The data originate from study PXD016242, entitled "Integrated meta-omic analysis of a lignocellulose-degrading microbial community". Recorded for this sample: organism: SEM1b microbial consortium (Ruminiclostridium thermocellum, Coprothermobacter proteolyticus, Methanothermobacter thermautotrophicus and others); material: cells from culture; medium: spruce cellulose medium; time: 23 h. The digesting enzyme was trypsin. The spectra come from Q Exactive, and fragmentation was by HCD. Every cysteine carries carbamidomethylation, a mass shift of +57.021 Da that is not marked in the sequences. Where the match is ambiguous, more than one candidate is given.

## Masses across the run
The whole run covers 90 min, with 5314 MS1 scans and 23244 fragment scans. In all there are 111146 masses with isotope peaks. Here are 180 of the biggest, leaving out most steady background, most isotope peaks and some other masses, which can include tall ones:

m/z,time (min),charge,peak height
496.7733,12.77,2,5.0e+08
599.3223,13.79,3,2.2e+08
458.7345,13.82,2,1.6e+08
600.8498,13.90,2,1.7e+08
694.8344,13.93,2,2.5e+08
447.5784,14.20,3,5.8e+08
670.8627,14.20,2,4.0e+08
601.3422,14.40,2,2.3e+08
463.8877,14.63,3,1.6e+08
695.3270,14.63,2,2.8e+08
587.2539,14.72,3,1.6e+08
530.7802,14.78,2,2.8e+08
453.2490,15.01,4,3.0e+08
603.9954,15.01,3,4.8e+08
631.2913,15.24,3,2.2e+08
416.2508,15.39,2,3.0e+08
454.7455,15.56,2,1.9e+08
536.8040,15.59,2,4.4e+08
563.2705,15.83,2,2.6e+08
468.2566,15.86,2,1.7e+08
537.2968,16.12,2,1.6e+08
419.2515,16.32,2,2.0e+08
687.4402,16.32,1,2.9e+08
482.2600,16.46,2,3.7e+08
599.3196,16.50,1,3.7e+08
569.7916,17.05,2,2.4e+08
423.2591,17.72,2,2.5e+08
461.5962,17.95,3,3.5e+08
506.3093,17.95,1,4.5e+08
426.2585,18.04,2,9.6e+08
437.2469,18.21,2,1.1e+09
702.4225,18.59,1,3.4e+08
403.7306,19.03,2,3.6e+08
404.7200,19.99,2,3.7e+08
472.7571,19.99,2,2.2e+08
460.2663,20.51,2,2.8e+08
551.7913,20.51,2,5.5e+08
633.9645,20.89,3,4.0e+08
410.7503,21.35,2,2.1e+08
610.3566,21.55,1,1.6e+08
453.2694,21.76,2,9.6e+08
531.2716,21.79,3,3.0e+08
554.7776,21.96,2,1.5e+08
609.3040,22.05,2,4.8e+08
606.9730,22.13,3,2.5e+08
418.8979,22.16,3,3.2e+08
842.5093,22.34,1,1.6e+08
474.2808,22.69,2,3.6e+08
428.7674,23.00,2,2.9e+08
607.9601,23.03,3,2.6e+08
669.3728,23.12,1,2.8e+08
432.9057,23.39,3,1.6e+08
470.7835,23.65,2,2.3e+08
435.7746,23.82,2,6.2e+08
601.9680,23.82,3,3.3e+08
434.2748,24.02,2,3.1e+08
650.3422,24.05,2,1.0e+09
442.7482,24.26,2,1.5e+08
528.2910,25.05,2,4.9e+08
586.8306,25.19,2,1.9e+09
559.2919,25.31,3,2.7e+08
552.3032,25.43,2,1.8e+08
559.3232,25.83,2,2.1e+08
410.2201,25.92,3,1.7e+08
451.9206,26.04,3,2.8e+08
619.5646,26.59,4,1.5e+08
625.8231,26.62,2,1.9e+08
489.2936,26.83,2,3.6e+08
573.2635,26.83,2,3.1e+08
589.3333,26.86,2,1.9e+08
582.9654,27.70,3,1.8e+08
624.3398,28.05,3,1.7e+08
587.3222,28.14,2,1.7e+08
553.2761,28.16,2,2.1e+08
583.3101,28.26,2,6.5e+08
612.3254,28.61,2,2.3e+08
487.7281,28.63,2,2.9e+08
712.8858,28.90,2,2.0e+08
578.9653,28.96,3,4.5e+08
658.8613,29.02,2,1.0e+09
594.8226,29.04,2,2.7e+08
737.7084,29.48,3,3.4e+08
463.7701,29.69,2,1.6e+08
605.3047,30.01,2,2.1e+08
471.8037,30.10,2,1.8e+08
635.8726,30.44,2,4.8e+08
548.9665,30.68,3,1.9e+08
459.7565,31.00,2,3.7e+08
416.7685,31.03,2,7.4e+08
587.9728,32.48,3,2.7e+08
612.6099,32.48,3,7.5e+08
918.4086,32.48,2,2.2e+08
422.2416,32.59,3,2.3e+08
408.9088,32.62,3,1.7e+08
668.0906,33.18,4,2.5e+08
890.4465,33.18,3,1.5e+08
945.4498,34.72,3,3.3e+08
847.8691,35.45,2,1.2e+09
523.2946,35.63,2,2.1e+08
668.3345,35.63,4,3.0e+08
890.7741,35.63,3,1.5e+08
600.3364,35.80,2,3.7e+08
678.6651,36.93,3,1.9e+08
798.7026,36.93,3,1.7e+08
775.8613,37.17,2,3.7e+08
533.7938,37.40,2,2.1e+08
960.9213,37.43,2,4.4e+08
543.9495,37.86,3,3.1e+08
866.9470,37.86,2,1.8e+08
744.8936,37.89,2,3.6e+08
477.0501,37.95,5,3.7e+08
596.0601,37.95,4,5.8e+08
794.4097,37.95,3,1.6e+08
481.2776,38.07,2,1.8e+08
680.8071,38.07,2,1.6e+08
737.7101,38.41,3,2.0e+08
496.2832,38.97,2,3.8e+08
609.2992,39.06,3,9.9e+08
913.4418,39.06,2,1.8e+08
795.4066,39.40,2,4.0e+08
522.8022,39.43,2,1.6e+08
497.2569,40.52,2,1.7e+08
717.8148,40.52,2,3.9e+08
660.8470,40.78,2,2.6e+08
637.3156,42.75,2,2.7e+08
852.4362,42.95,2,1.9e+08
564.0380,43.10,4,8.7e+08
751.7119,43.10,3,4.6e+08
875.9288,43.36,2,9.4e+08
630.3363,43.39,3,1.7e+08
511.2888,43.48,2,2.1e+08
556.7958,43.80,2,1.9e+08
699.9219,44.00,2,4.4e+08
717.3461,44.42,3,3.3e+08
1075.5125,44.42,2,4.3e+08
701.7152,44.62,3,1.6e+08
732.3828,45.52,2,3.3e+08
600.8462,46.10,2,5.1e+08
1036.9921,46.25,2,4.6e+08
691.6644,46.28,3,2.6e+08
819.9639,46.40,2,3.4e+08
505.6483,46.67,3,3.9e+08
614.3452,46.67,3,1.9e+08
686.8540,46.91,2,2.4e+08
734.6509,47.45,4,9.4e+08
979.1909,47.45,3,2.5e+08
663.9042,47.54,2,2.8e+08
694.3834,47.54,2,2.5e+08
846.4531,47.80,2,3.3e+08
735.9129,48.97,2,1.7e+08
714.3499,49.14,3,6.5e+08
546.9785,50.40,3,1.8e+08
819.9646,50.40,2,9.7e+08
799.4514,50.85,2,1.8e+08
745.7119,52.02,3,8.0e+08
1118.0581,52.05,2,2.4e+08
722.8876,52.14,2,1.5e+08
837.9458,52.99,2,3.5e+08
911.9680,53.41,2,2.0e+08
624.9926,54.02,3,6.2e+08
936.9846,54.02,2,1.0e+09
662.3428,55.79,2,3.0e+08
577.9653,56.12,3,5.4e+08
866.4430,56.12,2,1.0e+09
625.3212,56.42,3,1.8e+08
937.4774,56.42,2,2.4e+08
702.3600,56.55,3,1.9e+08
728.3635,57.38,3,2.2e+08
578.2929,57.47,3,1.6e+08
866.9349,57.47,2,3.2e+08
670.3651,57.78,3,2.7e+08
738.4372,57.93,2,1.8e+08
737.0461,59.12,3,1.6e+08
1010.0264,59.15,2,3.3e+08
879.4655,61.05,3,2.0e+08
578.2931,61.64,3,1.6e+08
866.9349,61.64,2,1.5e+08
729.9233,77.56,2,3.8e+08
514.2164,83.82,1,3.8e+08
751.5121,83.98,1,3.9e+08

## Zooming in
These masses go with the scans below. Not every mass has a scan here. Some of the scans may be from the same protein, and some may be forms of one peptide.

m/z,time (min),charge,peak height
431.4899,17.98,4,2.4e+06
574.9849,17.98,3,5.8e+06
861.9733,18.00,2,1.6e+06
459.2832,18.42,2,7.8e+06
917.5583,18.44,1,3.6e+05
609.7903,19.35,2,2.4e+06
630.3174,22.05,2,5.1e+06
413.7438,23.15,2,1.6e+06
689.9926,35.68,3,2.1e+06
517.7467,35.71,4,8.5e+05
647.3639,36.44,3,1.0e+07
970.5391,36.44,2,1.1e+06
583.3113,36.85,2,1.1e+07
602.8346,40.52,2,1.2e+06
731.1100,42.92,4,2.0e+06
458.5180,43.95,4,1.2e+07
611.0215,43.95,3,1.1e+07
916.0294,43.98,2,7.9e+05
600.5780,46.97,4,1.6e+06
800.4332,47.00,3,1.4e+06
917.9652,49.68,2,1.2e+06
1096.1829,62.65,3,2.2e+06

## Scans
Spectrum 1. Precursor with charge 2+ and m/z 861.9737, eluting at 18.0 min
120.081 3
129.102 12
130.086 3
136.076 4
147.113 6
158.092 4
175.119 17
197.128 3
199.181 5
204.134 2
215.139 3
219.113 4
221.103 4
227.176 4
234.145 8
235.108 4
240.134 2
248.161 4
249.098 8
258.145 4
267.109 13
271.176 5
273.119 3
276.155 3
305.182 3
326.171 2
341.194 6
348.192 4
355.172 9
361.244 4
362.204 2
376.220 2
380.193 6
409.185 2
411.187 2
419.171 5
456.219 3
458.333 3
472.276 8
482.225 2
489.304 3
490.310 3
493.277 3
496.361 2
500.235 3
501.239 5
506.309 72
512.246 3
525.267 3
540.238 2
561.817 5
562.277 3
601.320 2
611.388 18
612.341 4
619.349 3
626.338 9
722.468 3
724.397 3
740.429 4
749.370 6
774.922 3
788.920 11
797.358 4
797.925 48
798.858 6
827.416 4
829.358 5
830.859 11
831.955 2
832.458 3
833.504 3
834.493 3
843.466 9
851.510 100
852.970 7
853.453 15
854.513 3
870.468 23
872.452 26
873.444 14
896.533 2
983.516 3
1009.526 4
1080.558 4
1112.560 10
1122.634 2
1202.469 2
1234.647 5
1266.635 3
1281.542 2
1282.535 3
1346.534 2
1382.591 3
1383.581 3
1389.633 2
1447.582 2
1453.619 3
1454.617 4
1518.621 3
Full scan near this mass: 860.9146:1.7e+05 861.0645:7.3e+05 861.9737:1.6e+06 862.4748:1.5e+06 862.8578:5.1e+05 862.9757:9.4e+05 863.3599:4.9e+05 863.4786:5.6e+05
Interpreted peaks: 129.102 -> y1-H2O, 130.086 -> y1-NH3, 147.113 -> y1, 199.181 -> a2, 227.176 -> b2, 258.145 -> y2-H2O, 276.155 -> y2, 472.276 -> y4, 496.361 -> b4, 561.817 -> b9 2+, 601.320 -> y5, 611.388 -> b5, 626.338 -> b10 2+, 724.397 -> b12 2+, 740.429 -> b6, 788.920 -> b13 2+, 827.416 -> y7, 852.970 -> p-H2O 2+, 853.453 -> p-NH3 2+, 896.533 -> b7, 983.516 -> y8, 1112.560 -> y9, 1122.634 -> b9, 1234.647 -> b10-NH3
Top hit: IILRDERPEEPVEK
Assignment confidence: 0.99
Source protein: DNA gyrase subunit B (gyrB, A3DHZ9, Acetivibrio thermocellus)
Probable co-eluting peptide: EHM[+15.9949]NLAFIGHVDHGK, charge 2, m/z 860.92; its peaks: 204.134 -> y2, 267.109 -> b2, 341.194 -> y3, 456.219 -> y4, 749.370 -> y7, 1009.526 -> y9, 1080.558 -> y10

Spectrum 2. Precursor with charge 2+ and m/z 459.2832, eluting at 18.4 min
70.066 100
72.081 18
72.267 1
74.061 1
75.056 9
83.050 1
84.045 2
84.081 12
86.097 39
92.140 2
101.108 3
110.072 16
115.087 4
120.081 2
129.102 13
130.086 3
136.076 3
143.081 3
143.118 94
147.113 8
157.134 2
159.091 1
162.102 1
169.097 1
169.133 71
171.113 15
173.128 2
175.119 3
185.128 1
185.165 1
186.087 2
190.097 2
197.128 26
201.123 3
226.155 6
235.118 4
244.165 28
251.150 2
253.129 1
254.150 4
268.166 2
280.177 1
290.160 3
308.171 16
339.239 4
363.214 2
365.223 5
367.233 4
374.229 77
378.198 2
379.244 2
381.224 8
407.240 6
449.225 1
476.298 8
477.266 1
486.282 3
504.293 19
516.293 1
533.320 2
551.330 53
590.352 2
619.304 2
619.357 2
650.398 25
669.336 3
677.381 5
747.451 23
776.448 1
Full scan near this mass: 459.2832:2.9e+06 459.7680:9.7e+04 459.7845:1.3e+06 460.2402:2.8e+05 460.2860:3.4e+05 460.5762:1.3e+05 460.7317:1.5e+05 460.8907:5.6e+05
Interpreted peaks: 70.066 -> imm. P, 72.081 -> imm. V, 84.081 -> imm. K-NH3, 86.097 -> imm. L/I, 101.108 -> imm. K, 110.072 -> imm. H, 129.102 -> y1-H2O, 130.086 -> y1-NH3, 143.118 -> a2, 147.113 -> y1, 169.133 -> PV-CO internal, 171.113 -> b2, 197.128 -> PV internal, 226.155 -> y2-H2O, 235.118 -> HP internal, 244.165 -> y2, 251.150 -> IH internal, 254.150 -> PVG internal, 268.166 -> b3, 308.171 -> GIH internal, 339.239 -> a4, 363.214 -> y3-H2O, 367.233 -> b4, 374.229 -> y7 2+, 381.224 -> y3, 407.240 -> VGIH internal, 476.298 -> y4-H2O, 504.293 -> PVGIH internal, 551.330 -> y5, 650.398 -> y6, 747.451 -> y7
Top hit: GIPVGIHPK
Assignment confidence: 0.99
Source protein: DNA gyrase subunit B (gyrB, A3DHZ9, Acetivibrio thermocellus)

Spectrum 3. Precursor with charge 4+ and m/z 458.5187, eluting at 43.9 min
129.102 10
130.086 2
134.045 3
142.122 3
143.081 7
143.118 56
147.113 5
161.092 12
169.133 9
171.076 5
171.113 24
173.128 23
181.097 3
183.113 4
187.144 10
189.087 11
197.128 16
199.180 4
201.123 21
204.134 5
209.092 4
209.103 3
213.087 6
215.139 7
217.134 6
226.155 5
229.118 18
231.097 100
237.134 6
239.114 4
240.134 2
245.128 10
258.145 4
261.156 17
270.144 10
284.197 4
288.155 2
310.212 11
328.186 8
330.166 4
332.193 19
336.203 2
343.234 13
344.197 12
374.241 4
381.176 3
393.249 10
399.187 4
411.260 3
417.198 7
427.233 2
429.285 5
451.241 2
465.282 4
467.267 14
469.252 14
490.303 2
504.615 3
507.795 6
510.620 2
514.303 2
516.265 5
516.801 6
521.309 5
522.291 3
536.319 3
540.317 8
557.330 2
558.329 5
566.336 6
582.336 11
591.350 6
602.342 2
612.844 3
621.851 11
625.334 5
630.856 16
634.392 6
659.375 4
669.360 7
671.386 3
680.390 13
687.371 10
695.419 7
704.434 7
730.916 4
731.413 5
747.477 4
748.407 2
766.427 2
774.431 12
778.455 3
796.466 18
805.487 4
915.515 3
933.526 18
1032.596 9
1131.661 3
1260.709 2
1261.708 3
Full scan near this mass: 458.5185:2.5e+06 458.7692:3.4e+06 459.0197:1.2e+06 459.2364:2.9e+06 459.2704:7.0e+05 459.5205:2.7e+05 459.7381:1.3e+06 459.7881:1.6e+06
Interpreted peaks: 129.102 -> y1-H2O, 130.086 -> y1-NH3, 143.118 -> a2, 147.113 -> y1, 171.113 -> b2, 204.134 -> y2, 240.134 -> GIS-H2O internal, 258.145 -> GIS internal, 261.156 -> y3, 270.144 -> STV-H2O internal, 284.197 -> b3, 288.155 -> STV internal, 328.186 -> VEV internal, 330.166 -> TVE internal, 332.193 -> y4, 336.203 -> VVH internal, 417.198 -> STVE internal, 465.282 -> HTIL internal, 467.267 -> y9 2+, 469.252 -> y5, 507.795 -> y10-H2O 2+, 516.801 -> y10 2+, 557.330 -> y11-H2O 2+, 566.336 -> y11 2+, 582.336 -> y6, 621.851 -> y12-H2O 2+, 630.856 -> y12 2+, 671.386 -> y13-H2O 2+, 680.390 -> y13 2+, 695.419 -> y7, 730.916 -> y14 2+, 731.413 -> y14 2+ isotope, 774.431 -> y15 2+, 778.455 -> y8-H2O, 796.466 -> y8, 915.515 -> y9-H2O, 933.526 -> y9, 1032.596 -> y10, 1131.661 -> y11, 1260.709 -> y12, 1261.708 -> y12 isotope
Top hit: LGISTVEVVHTILHAGGK
Assignment confidence: 0.99
Source protein: DNA gyrase subunit B (gyrB, A3DHZ9, Acetivibrio thermocellus)

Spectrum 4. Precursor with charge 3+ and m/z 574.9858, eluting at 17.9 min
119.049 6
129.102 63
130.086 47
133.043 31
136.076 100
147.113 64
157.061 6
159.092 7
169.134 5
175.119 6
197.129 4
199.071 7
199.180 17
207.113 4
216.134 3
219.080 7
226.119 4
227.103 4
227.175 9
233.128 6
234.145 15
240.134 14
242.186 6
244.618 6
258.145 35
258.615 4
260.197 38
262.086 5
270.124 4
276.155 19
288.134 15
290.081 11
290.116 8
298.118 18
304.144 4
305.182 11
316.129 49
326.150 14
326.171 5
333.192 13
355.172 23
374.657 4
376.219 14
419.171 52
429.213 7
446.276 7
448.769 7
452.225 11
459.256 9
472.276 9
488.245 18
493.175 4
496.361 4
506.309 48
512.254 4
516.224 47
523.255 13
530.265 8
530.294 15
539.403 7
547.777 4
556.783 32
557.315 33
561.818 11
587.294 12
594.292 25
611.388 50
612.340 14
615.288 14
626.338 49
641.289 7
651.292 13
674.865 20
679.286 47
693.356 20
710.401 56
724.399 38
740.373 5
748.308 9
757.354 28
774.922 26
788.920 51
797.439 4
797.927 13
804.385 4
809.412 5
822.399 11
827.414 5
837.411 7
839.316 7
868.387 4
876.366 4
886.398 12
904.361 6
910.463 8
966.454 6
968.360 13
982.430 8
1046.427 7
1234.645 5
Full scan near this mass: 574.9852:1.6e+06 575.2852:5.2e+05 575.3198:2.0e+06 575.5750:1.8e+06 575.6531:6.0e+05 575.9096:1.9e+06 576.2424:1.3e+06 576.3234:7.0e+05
The same neutral mass as scan 1, in a different charge state and at about the same time. Recurring here: scan 1's b9 2+, b10 2+, b12 2+, b13 2+, y1, y2, y4 and y7.
Interpreted peaks: 129.102 -> y1-H2O, 130.086 -> y1-NH3, 147.113 -> y1, 199.180 -> a2, 227.175 -> b2, 258.145 -> y2-H2O, 276.155 -> y2, 326.171 -> EPV internal, 448.769 -> b7 2+, 472.276 -> y4, 496.361 -> b4, 547.777 -> y9-H2O 2+, 556.783 -> y9 2+, 561.818 -> b9 2+, 611.388 -> b5, 626.338 -> b10 2+, 674.865 -> b11 2+, 724.399 -> b12 2+, 740.373 -> y12-NH3 2+, 788.920 -> b13 2+, 827.414 -> y7, 1234.645 -> b10-NH3
Top hit: IILRDERPEEPVEK
Assignment confidence: 0.99
Source protein: DNA gyrase subunit B (gyrB, A3DHZ9, Acetivibrio thermocellus)

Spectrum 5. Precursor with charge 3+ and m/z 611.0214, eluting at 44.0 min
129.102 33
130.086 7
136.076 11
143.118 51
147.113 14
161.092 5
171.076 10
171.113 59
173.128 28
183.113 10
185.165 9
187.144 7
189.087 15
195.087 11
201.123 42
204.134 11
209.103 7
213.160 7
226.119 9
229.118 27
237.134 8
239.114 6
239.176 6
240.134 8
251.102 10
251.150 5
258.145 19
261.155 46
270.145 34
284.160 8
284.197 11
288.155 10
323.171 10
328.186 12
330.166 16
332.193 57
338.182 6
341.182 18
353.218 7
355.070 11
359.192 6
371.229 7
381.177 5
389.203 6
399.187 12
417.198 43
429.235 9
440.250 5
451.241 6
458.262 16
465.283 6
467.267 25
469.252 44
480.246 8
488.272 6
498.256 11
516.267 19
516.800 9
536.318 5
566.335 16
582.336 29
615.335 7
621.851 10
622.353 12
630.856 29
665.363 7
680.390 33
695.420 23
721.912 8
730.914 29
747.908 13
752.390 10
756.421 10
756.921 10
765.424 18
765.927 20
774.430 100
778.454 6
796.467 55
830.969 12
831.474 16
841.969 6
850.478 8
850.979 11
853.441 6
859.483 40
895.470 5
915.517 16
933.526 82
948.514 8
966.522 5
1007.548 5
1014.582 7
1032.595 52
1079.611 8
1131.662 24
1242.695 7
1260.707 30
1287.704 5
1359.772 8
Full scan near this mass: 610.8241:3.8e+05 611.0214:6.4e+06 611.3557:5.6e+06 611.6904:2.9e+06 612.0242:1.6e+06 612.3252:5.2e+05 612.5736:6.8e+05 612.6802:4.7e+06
The same neutral mass as scan 3, at another charge and at about the same time. Recurring here: scan 3's y10 2+, y11, y11 2+, y12, y12 2+, y13 2+, y14 2+ and y15 2+.
Interpreted peaks: 129.102 -> y1-H2O, 130.086 -> y1-NH3, 143.118 -> a2, 147.113 -> y1, 161.092 -> ST-CO internal, 171.076 -> ST-H2O internal, 171.113 -> b2, 173.128 -> IS-CO internal, 183.113 -> IS-H2O internal, 189.087 -> ST internal, 201.123 -> IS internal, 204.134 -> y2, 209.103 -> HA internal, 229.118 -> VE internal, 237.134 -> VH internal, 239.114 -> HT internal, 240.134 -> GIS-H2O internal, 251.150 -> LH internal, 258.145 -> GIS internal, 261.155 -> y3, 270.145 -> STV-H2O internal, 284.197 -> b3, 288.155 -> STV internal, 328.186 -> VEV internal, 330.166 -> TVE internal, 332.193 -> y4, 338.182 -> VHT internal, 353.218 -> b4-H2O, 359.192 -> GIST internal, 371.229 -> b4, 417.198 -> STVE internal, 429.235 -> TVEV internal, 458.262 -> y9-H2O 2+, 465.283 -> HTIL internal, 467.267 -> y9 2+, 469.252 -> y5, 516.800 -> y10 2+, 566.335 -> y11 2+, 582.336 -> y6, 621.851 -> y12-H2O 2+, 622.353 -> y12-H2O 2+ isotope, 630.856 -> y12 2+, 680.390 -> y13 2+, 695.420 -> y7, 721.912 -> y14-H2O 2+, 730.914 -> y14 2+, 765.424 -> y15-H2O 2+, 765.927 -> y15-H2O 2+ isotope, 774.430 -> y15 2+, 778.454 -> y8-H2O, 796.467 -> y8, 830.969 -> y16 2+, 831.474 -> y16 2+ isotope, 850.478 -> y17-H2O 2+, 850.979 -> y17-H2O 2+ isotope, 859.483 -> y17 2+, 915.517 -> y9-H2O, 933.526 -> y9, 1014.582 -> y10-H2O, 1032.595 -> y10, 1131.662 -> y11, 1242.695 -> y12-H2O, 1260.707 -> y12, 1359.772 -> y13
Top hit: LGISTVEVVHTILHAGGK
Assignment confidence: 0.99
Source protein: DNA gyrase subunit B (gyrB, A3DHZ9, Acetivibrio thermocellus)

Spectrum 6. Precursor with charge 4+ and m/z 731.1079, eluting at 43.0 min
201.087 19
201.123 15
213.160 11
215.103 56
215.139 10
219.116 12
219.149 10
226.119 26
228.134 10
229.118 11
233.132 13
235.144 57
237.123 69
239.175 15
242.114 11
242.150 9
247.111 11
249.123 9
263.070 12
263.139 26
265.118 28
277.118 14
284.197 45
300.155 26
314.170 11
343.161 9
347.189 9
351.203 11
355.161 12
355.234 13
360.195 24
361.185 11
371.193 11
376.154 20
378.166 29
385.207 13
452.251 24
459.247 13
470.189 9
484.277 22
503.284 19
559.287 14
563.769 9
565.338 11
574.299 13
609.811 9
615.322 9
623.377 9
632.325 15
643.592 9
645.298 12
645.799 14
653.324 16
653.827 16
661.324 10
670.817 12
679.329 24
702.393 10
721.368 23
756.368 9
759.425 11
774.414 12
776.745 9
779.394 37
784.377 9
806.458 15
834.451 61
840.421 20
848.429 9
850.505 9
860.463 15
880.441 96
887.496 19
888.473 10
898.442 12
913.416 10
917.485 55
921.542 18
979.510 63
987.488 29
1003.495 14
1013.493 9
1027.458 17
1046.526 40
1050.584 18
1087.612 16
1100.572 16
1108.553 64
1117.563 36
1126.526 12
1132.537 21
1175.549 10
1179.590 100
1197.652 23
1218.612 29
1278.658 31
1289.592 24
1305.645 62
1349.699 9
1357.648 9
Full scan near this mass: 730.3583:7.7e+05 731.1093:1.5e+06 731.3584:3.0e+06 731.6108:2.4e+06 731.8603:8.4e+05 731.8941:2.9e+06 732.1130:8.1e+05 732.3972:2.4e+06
Interpreted peaks: 215.103 -> b2, 343.161 -> VEN internal, 351.203 -> y3, 378.166 -> b3, 452.251 -> y4, 459.247 -> y9 2+, 559.287 -> y11 2+, 565.338 -> y5, 609.811 -> y12 2+, 653.324 -> y13 2+, 653.827 -> y13 2+ isotope, 702.393 -> y6, 860.463 -> y8, 917.485 -> y9, 1046.526 -> y10, 1117.563 -> y11, 1218.612 -> y12, 1305.645 -> y13
Top hit: DVYVENIHSFANNISTAEGGTHLTGFK
Assignment confidence: 0.90
Source protein: DNA gyrase subunit B (gyrB, A3DHZ9, Acetivibrio thermocellus)

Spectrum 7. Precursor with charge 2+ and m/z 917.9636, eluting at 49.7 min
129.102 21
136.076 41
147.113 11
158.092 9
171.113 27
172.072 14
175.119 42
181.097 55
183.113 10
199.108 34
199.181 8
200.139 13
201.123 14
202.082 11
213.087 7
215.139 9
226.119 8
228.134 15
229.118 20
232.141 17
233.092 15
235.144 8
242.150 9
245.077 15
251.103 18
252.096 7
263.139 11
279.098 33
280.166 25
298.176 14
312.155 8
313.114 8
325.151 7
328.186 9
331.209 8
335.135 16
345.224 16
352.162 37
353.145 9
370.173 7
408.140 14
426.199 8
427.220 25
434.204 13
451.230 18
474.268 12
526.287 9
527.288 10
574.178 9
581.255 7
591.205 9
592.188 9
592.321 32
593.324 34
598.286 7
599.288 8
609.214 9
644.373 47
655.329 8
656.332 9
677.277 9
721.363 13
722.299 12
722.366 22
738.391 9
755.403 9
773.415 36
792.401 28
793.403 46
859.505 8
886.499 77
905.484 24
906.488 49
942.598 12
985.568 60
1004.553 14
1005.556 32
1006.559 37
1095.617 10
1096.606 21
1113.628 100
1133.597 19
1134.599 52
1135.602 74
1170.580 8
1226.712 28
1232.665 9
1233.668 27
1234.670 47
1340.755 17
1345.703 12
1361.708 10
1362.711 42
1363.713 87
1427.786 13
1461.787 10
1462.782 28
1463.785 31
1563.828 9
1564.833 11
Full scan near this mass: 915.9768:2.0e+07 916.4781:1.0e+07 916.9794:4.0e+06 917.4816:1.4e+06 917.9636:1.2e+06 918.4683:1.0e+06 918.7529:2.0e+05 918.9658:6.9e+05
Interpreted peaks: 136.076 -> imm. Y, 158.092 -> y1-NH3, 175.119 -> y1, 251.103 -> a2, 279.098 -> b2, 345.224 -> y3, 408.140 -> b3, 474.268 -> y4, 591.205 -> b5-H2O, 592.188 -> b5-NH3, 609.214 -> b5, 644.373 -> y6, 722.299 -> b6, 755.403 -> y7-H2O, 773.415 -> y7, 886.499 -> y8, 985.568 -> y9, 1095.617 -> y10-H2O, 1096.606 -> y10-NH3, 1113.628 -> y10, 1226.712 -> y11, 1340.755 -> y12, 1427.786 -> y13
Top hit: YDESNIQVLEGLEAVR
Assignment confidence: 0.99
Source protein: DNA gyrase subunit B (gyrB, A3DHZ9, Acetivibrio thermocellus)

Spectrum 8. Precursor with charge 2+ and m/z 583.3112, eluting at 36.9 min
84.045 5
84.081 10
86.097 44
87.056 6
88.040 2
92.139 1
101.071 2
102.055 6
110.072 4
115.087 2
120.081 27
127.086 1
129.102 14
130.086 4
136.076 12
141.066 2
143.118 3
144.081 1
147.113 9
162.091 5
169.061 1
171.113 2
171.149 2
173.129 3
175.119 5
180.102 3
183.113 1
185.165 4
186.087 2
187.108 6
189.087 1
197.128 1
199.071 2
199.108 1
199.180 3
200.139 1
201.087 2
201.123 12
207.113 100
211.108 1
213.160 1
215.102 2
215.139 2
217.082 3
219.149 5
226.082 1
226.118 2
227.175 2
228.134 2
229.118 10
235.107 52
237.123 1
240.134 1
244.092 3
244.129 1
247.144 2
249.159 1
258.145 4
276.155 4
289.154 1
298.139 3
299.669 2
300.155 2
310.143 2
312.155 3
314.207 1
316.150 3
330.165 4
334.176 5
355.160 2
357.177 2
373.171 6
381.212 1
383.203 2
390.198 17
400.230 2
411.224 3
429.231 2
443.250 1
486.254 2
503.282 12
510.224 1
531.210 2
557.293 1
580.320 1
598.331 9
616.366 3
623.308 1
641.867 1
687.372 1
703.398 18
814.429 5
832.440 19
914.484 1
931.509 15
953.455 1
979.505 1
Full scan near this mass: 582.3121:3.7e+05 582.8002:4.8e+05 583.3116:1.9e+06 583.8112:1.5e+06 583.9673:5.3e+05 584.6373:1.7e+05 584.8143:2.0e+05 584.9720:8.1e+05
Interpreted peaks: 84.045 -> imm. E-H2O, 84.081 -> imm. K-NH3, 86.097 -> imm. L/I, 87.056 -> imm. N, 102.055 -> imm. E, 120.081 -> imm. F, 129.102 -> y1-H2O, 130.086 -> y1-NH3, 147.113 -> y1, 173.129 -> SI-CO internal, 183.113 -> SI-H2O internal, 189.087 -> ES-CO internal, 199.071 -> ES-H2O internal, 199.180 -> II-CO internal, 200.139 -> IN-CO internal, 201.123 -> SI internal, 207.113 -> a2, 211.108 -> VE-H2O internal, 217.082 -> ES internal, 219.149 -> FV-CO internal, 226.082 -> NE-H2O internal, 227.175 -> II internal, 228.134 -> IN internal, 229.118 -> VE internal, 235.107 -> b2, 244.092 -> NE internal, 247.144 -> FV internal, 258.145 -> y2-H2O, 276.155 -> y2, 298.139 -> VES-H2O internal, 312.155 -> ESI-H2O internal, 314.207 -> SII internal, 316.150 -> VES internal, 330.165 -> ESI internal, 334.176 -> b3, 357.177 -> INE internal, 373.171 -> y3-NH3, 390.198 -> y3, 429.231 -> VESI internal, 443.250 -> ESII internal, 486.254 -> y4-NH3, 503.282 -> y4, 616.366 -> y5, 703.398 -> y6, 814.429 -> y7-H2O, 832.440 -> y7, 914.484 -> y8-NH3, 931.509 -> y8
Top hit: SFVESIINEK
Assignment confidence: 0.99
Source protein: DNA gyrase subunit B (gyrB, A3DHZ9, Acetivibrio thermocellus)

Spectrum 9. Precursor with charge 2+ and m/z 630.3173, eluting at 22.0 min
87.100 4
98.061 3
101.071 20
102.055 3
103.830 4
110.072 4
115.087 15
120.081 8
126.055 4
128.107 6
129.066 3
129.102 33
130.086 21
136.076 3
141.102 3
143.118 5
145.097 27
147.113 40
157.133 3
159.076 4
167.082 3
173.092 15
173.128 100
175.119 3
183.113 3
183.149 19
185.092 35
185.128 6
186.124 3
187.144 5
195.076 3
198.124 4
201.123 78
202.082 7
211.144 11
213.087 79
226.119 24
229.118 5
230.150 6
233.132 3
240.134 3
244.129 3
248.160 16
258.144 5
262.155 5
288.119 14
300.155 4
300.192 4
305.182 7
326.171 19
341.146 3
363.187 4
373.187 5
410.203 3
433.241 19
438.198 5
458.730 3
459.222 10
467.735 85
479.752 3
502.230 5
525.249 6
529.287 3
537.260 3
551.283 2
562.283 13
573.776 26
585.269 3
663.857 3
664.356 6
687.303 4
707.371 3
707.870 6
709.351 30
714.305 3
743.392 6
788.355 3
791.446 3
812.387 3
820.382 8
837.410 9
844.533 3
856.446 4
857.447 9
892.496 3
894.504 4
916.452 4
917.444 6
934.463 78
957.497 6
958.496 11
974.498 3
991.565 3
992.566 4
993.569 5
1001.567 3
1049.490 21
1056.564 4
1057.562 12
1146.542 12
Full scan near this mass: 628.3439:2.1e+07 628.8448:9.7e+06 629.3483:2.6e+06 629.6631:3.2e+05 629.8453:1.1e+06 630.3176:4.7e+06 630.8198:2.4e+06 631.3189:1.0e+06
Interpreted peaks: 101.071 -> imm. Q, 102.055 -> imm. E, 120.081 -> imm. F, 129.102 -> y1-H2O, 130.086 -> y1-NH3, 147.113 -> y1, 183.149 -> a2, 185.092 -> PD-CO internal, 198.124 -> PQ-CO internal, 211.144 -> b2, 213.087 -> PD internal, 226.119 -> PQ internal, 230.150 -> y2-H2O, 248.160 -> y2, 326.171 -> b3, 341.146 -> DPQ internal, 373.187 -> PQF internal, 410.203 -> y7-H2O 2+, 433.241 -> y4, 438.198 -> PDPQ internal, 458.730 -> y8-H2O 2+, 459.222 -> y8-NH3 2+, 467.735 -> y8 2+, 502.230 -> PQFE internal, 525.249 -> y9 2+, 551.283 -> b5, 562.283 -> y5, 573.776 -> y10 2+, 585.269 -> PDPQF internal, 709.351 -> y6, 714.305 -> PDPQFE internal, 820.382 -> y7-NH3, 837.410 -> y7, 916.452 -> y8-H2O, 917.444 -> y8-NH3, 934.463 -> y8, 1049.490 -> y9, 1146.542 -> y10
Top hit: IPDPQFEGQTK
Assignment confidence: 0.99
Source protein: DNA gyrase subunit B (gyrB, A3DHZ9, Acetivibrio thermocellus)

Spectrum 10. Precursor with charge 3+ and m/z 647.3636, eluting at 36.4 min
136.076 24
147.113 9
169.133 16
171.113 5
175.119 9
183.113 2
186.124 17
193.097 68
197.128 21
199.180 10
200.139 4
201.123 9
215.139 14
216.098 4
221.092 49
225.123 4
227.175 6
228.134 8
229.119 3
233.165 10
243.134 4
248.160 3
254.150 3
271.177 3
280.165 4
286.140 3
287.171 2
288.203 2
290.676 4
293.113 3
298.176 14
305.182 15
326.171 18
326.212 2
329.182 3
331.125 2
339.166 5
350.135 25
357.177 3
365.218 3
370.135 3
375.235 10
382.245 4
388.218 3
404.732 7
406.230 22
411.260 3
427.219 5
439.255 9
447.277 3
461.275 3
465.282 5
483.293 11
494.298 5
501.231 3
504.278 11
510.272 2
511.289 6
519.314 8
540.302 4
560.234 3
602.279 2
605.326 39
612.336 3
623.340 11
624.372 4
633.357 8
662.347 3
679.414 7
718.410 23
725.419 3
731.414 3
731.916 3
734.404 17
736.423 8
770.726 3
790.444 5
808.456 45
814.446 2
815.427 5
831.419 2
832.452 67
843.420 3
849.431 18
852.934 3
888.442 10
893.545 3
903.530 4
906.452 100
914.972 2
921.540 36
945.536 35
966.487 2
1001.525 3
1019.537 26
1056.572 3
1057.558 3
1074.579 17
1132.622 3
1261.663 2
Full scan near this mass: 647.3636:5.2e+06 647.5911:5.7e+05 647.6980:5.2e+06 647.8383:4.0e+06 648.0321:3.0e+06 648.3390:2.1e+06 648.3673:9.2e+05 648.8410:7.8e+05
Interpreted peaks: 147.113 -> y1, 183.113 -> b4-NH3 2+, 186.124 -> b2, 248.160 -> y2, 280.165 -> PVT-H2O internal, 286.140 -> IGD internal, 287.171 -> y3-H2O, 290.676 -> b6 2+, 298.176 -> PVT internal, 305.182 -> y3, 326.171 -> PVE internal, 329.182 -> TNL internal, 331.125 -> DTN internal, 365.218 -> b4-NH3, 382.245 -> b4, 388.218 -> y4-H2O, 404.732 -> b8 2+, 406.230 -> y4, 427.219 -> TPVE internal, 439.255 -> PVEI internal, 461.275 -> b9 2+, 465.282 -> b5-H2O, 483.293 -> b5, 494.298 -> PVTPV internal, 510.272 -> y10 2+, 519.314 -> y5, 623.340 -> PVTPVE internal, 633.357 -> y6, 679.414 -> b7, 734.404 -> y7, 790.444 -> b8-H2O, 808.456 -> b8, 831.419 -> y8-H2O, 849.431 -> y8, 888.442 -> y9-H2O, 893.545 -> a9, 903.530 -> b9-H2O, 906.452 -> y9, 921.540 -> b9, 1001.525 -> y10-H2O, 1019.537 -> y10, 1132.622 -> y11, 1261.663 -> y12
Top hit: GKPVTPVEIIGDTNLTGTK
Assignment confidence: 0.99
Source protein: DNA gyrase subunit B (gyrB, A3DHZ9, Acetivibrio thermocellus)

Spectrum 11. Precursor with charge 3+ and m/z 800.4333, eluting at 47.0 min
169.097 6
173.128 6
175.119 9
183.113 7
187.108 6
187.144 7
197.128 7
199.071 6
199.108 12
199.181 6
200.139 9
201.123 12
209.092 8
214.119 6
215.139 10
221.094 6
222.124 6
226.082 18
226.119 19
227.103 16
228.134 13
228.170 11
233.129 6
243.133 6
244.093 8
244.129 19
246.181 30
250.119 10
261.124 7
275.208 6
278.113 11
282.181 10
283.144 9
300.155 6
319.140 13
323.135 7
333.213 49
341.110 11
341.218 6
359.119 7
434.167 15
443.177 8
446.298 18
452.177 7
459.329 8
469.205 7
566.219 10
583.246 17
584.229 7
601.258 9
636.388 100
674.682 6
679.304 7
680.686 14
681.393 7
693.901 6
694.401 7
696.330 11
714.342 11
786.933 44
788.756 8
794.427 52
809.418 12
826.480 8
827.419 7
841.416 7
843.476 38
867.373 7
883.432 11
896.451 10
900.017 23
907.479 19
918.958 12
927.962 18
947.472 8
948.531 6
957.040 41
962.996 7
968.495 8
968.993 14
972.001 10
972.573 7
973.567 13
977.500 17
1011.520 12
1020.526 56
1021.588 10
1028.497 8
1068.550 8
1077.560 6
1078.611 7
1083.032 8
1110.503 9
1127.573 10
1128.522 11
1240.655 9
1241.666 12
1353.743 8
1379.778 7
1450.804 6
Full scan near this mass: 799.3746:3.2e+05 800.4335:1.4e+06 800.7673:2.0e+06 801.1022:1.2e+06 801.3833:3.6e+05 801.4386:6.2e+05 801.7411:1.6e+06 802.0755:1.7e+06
Interpreted peaks: 169.097 -> SV-H2O internal, 173.128 -> IS-CO internal, 183.113 -> IS-H2O internal, 187.108 -> SV internal, 200.139 -> NL-CO internal, 201.123 -> IS internal, 215.139 -> y4-NH3 2+, 226.082 -> b2-H2O, 228.134 -> NL internal, 228.170 -> y2-H2O, 244.093 -> b2, 244.129 -> DK internal, 246.181 -> y2, 300.155 -> LGE internal, 333.213 -> y3, 341.110 -> b3-H2O, 341.218 -> NLL internal, 359.119 -> b3, 446.298 -> y4, 469.205 -> b4-H2O, 583.246 -> b5-H2O, 584.229 -> b5-NH3, 601.258 -> b5, 636.388 -> y12 2+, 693.901 -> y13 2+, 694.401 -> y13 2+ isotope, 696.330 -> b6-H2O, 714.342 -> b6, 786.933 -> y15 2+, 794.427 -> p-H2O 3+, 809.418 -> b7-H2O, 827.419 -> b7, 843.476 -> y16 2+, 883.432 -> b16-H2O 2+, 900.017 -> y17 2+, 918.958 -> b17-H2O 2+, 927.962 -> b17 2+, 948.531 -> y18-NH3 2+, 957.040 -> y18 2+, 968.495 -> b18-H2O 2+, 968.993 -> b18-NH3 2+, 977.500 -> b18 2+, 1068.550 -> b20-H2O 2+, 1077.560 -> b20 2+, 1110.503 -> b10-H2O, 1128.522 -> b10
Top hit: ENDKNLLGEDVREGLTAVISVK
Assignment confidence: 0.99
Source protein: DNA gyrase subunit B (gyrB, A3DHZ9, Acetivibrio thermocellus)

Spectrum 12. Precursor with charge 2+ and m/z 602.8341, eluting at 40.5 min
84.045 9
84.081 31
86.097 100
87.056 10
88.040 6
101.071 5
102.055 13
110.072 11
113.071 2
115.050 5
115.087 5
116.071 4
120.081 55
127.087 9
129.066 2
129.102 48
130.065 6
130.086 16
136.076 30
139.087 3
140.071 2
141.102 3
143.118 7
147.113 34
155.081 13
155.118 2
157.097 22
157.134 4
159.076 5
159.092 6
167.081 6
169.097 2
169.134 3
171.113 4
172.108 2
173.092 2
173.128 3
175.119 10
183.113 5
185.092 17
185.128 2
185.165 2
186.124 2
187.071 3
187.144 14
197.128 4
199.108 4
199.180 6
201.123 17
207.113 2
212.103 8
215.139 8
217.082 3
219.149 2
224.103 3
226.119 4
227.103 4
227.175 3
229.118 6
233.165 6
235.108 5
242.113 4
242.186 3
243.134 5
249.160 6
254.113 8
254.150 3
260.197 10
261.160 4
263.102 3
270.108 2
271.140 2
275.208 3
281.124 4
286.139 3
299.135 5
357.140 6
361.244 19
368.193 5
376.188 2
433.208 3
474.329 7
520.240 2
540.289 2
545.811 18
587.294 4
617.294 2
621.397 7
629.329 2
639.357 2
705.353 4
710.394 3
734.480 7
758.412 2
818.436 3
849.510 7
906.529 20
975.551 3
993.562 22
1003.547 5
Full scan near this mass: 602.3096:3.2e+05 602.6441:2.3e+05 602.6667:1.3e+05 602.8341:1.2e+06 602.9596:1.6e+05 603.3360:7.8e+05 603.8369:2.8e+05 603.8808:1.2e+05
Interpreted peaks: 84.081 -> imm. K-NH3, 86.097 -> imm. L/I, 87.056 -> a2, 88.040 -> imm. D, 115.050 -> b2, 120.081 -> imm. F, 127.087 -> GP-CO internal, 129.102 -> y1-H2O, 130.086 -> y1-NH3, 147.113 -> y1, 155.081 -> GP internal, 157.097 -> PS-CO internal, 167.081 -> PS-H2O internal, 185.092 -> PS internal, 187.144 -> IT-CO internal, 197.128 -> IT-H2O internal, 201.123 -> DL-CO internal, 212.103 -> b3, 215.139 -> IT internal, 224.103 -> GPS-H2O internal, 229.118 -> DL internal, 233.165 -> LF-CO internal, 242.113 -> GPS internal, 242.186 -> y2-H2O, 260.197 -> y2, 261.160 -> LF internal, 271.140 -> a4, 281.124 -> b4-H2O, 286.139 -> GDL internal, 299.135 -> b4, 357.140 -> PSGD internal, 361.244 -> y3, 376.188 -> DLF internal, 433.208 -> GDLF internal, 474.329 -> y4, 545.811 -> y10 2+, 617.294 -> PSGDLF internal, 621.397 -> y5, 734.480 -> y6, 849.510 -> y7, 906.529 -> y8, 975.551 -> y9-H2O, 993.562 -> y9
Top hit: GGPSGDLFITIK
Assignment confidence: 0.99
Source protein: Chaperone protein DnaJ (dnaJ, A3DF24, Acetivibrio thermocellus)

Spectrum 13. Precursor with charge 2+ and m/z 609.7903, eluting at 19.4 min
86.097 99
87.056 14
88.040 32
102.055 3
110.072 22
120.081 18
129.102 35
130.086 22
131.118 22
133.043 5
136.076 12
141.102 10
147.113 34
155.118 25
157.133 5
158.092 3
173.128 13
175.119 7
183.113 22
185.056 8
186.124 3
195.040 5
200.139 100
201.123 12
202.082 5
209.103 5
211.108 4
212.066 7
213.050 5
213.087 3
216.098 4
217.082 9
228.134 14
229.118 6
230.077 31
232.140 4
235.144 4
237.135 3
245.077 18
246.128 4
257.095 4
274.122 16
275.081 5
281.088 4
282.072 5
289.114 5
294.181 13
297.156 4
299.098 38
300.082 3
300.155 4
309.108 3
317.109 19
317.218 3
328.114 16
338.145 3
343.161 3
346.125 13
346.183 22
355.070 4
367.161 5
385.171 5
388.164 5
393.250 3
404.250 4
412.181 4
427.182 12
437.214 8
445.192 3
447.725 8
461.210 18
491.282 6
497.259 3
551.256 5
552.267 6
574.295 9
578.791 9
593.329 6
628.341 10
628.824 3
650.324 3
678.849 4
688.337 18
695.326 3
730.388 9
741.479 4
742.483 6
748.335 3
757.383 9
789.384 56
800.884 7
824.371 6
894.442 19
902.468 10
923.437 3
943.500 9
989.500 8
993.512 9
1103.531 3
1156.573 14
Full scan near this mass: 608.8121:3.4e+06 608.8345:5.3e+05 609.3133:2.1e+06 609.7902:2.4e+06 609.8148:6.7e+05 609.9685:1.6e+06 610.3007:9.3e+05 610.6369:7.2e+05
Interpreted peaks: 86.097 -> imm. L/I, 87.056 -> imm. N, 88.040 -> a1, 158.092 -> y1-NH3, 175.119 -> y1, 202.082 -> a2, 212.066 -> b2-H2O, 213.050 -> b2-NH3, 230.077 -> b2, 232.140 -> y2, 289.114 -> a3, 299.098 -> b3-H2O, 300.082 -> b3-NH3, 317.109 -> b3, 346.183 -> y3, 412.181 -> b4-H2O, 461.210 -> y4, 574.295 -> y5, 688.337 -> y6, 789.384 -> y7, 902.468 -> y8, 989.500 -> y9
Top hit: DNSITNIDNGR
Assignment confidence: 0.99
Source protein: DNA gyrase subunit B (gyrB, A3DHZ9, Acetivibrio thermocellus)
Probable co-eluting peptide: NIDETVYVHEHSSGLK, charge 3, m/z 609.97; its peaks: 147.113 -> y1, 228.134 -> b2, 317.218 -> y3, 343.161 -> b3, 404.250 -> y4, 491.282 -> y5, 628.341 -> y6, 757.383 -> y7, 894.442 -> y8, 993.512 -> y9, 1156.573 -> y10

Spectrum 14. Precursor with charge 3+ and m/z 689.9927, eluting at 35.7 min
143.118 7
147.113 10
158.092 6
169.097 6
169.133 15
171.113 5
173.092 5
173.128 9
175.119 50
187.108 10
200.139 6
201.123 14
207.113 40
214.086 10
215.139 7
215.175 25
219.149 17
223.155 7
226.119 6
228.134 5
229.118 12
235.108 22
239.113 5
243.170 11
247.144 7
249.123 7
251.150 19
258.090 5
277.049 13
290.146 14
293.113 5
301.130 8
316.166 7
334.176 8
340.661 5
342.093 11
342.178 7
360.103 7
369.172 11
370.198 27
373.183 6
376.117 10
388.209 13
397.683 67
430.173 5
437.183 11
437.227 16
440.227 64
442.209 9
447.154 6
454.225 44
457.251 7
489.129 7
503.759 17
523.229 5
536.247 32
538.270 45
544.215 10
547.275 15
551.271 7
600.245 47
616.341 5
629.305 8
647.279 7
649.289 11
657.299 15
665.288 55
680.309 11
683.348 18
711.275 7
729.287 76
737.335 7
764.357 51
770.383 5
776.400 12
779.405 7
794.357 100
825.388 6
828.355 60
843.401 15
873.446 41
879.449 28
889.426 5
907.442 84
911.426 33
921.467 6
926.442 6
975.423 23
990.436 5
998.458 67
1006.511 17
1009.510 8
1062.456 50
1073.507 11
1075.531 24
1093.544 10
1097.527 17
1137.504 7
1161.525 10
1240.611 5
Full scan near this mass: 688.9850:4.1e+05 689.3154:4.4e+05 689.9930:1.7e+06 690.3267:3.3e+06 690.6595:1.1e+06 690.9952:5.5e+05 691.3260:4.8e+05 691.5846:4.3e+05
Interpreted peaks: 143.118 -> GI-CO internal, 158.092 -> y1-NH3, 169.097 -> VS-H2O internal, 171.113 -> GI internal, 175.119 -> y1, 187.108 -> VS internal, 201.123 -> VE-CO internal, 207.113 -> SF-CO internal, 219.149 -> FV-CO internal, 223.155 -> a2, 228.134 -> GGI internal, 229.118 -> VE internal, 235.108 -> SF internal, 247.144 -> FV internal, 251.150 -> b2, 290.146 -> y2, 293.113 -> YE internal, 301.130 -> HY internal, 316.166 -> VSF-H2O internal, 334.176 -> VSF internal, 340.661 -> b5 2+, 369.172 -> b6 2+, 370.198 -> b3-H2O, 373.183 -> y3-CH4SO, 388.209 -> b3, 397.683 -> b7 2+, 430.173 -> HYE internal, 437.183 -> y3, 454.225 -> b8 2+, 503.759 -> b9 2+, 536.247 -> y4-CH4SO, 538.270 -> b10-H2O 2+, 547.275 -> b10 2+, 551.271 -> b4, 600.245 -> y4, 665.288 -> y5-CH4SO, 680.309 -> b5, 711.275 -> y5-H2O, 729.287 -> y5, 737.335 -> b6, 764.357 -> y6-CH4SO, 794.357 -> b7, 828.355 -> y6, 879.449 -> a8, 889.426 -> b8-H2O, 907.442 -> b8, 911.426 -> y7-CH4SO, 975.423 -> y7, 998.458 -> y8-CH4SO, 1006.511 -> b9, 1062.456 -> y8, 1075.531 -> b10-H2O, 1093.544 -> b10, 1097.527 -> y9-CH4SO, 1161.525 -> y9, 1240.611 -> b11
Top hit: HLHYEGGIVSFVEYM[+15.9949]DR
Assignment confidence: 0.99
Source protein: DNA gyrase subunit B (gyrB, A3DHZ9, Acetivibrio thermocellus)

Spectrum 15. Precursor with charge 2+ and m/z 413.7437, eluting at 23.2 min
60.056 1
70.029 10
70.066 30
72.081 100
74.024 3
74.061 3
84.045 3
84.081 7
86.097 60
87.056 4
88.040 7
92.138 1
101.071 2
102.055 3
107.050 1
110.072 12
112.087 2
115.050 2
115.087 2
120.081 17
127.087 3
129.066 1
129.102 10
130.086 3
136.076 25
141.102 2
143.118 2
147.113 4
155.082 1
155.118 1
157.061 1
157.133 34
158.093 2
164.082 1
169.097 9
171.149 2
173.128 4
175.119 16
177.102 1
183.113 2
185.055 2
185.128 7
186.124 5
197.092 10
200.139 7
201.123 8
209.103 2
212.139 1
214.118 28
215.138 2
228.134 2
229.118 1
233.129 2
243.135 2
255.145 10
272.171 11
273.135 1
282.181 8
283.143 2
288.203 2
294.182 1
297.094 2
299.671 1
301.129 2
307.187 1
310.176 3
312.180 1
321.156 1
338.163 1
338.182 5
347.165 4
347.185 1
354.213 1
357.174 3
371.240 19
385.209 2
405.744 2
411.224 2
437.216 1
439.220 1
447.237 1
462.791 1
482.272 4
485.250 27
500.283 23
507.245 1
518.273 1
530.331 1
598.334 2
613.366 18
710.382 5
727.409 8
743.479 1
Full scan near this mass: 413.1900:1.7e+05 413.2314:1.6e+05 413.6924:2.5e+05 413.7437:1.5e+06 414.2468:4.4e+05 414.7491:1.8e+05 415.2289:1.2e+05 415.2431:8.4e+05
Interpreted peaks: 70.066 -> imm. P, 72.081 -> imm. V, 84.045 -> imm. E-H2O, 86.097 -> imm. L/I, 87.056 -> imm. N, 102.055 -> imm. E, 112.087 -> imm. R-NH3, 158.093 -> y1-NH3, 175.119 -> y1, 186.124 -> a2, 197.092 -> b2-NH3, 200.139 -> NI-CO internal, 201.123 -> EV-CO internal, 214.118 -> b2, 215.138 -> IE-CO internal, 228.134 -> NI internal, 229.118 -> EV internal, 243.135 -> IE internal, 255.145 -> y2-NH3, 272.171 -> y2, 307.187 -> y5 2+, 310.176 -> b3-NH3, 354.213 -> y3-NH3, 357.174 -> NIE internal, 371.240 -> y3, 439.220 -> b4-NH3, 482.272 -> y4-H2O, 500.283 -> y4, 613.366 -> y5, 710.382 -> y6-NH3, 727.409 -> y6
Top hit: VNIEVPR
Assignment confidence: 0.99
Source protein: Chaperone protein DnaJ (dnaJ, A3DF24, Acetivibrio thermocellus)

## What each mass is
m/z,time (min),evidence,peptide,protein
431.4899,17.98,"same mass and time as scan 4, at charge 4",IILRDERPEEPVEK,gyrB
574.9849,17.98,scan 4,IILRDERPEEPVEK,gyrB
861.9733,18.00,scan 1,IILRDERPEEPVEK,gyrB
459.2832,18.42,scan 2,GIPVGIHPK,gyrB
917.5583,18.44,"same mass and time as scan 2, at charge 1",GIPVGIHPK,gyrB
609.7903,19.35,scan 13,DNSITNIDNGR,gyrB
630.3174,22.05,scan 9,IPDPQFEGQTK,gyrB
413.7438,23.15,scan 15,VNIEVPR,dnaJ
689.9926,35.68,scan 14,HLHYEGGIVSFVEYM[+15.9949]DR,gyrB
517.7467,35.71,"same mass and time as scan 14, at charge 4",HLHYEGGIVSFVEYM[+15.9949]DR,gyrB
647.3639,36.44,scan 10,GKPVTPVEIIGDTNLTGTK,gyrB
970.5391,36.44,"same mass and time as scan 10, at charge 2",GKPVTPVEIIGDTNLTGTK,gyrB
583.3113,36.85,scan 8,SFVESIINEK,gyrB
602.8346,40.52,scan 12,GGPSGDLFITIK,dnaJ
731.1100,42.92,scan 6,DVYVENIHSFANNISTAEGGTHLTGFK,gyrB
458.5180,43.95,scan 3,LGISTVEVVHTILHAGGK,gyrB
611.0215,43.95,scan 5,LGISTVEVVHTILHAGGK,gyrB
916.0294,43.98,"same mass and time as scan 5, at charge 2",LGISTVEVVHTILHAGGK,gyrB
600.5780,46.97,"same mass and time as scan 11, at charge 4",ENDKNLLGEDVREGLTAVISVK,gyrB
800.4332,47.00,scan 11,ENDKNLLGEDVREGLTAVISVK,gyrB
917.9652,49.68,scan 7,YDESNIQVLEGLEAVR,gyrB
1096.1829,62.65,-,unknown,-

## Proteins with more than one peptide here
- Scans 1, 2, 3, 4, 5, 6, 7, 8, 9, 10, 11, 13 and 14: 11 peptides of DNA gyrase subunit B (gyrB, A3DHZ9, Acetivibrio thermocellus). These scans cover residues 11-26, 71-108, 153-171, 207-237, 266-292, 311-343 and 353-362 of its 641 residues.
- Scans 12 and 15: 2 peptides of Chaperone protein DnaJ (dnaJ, A3DF24, Acetivibrio thermocellus). These scans cover residues 255-266 and 342-348 of its 386 residues.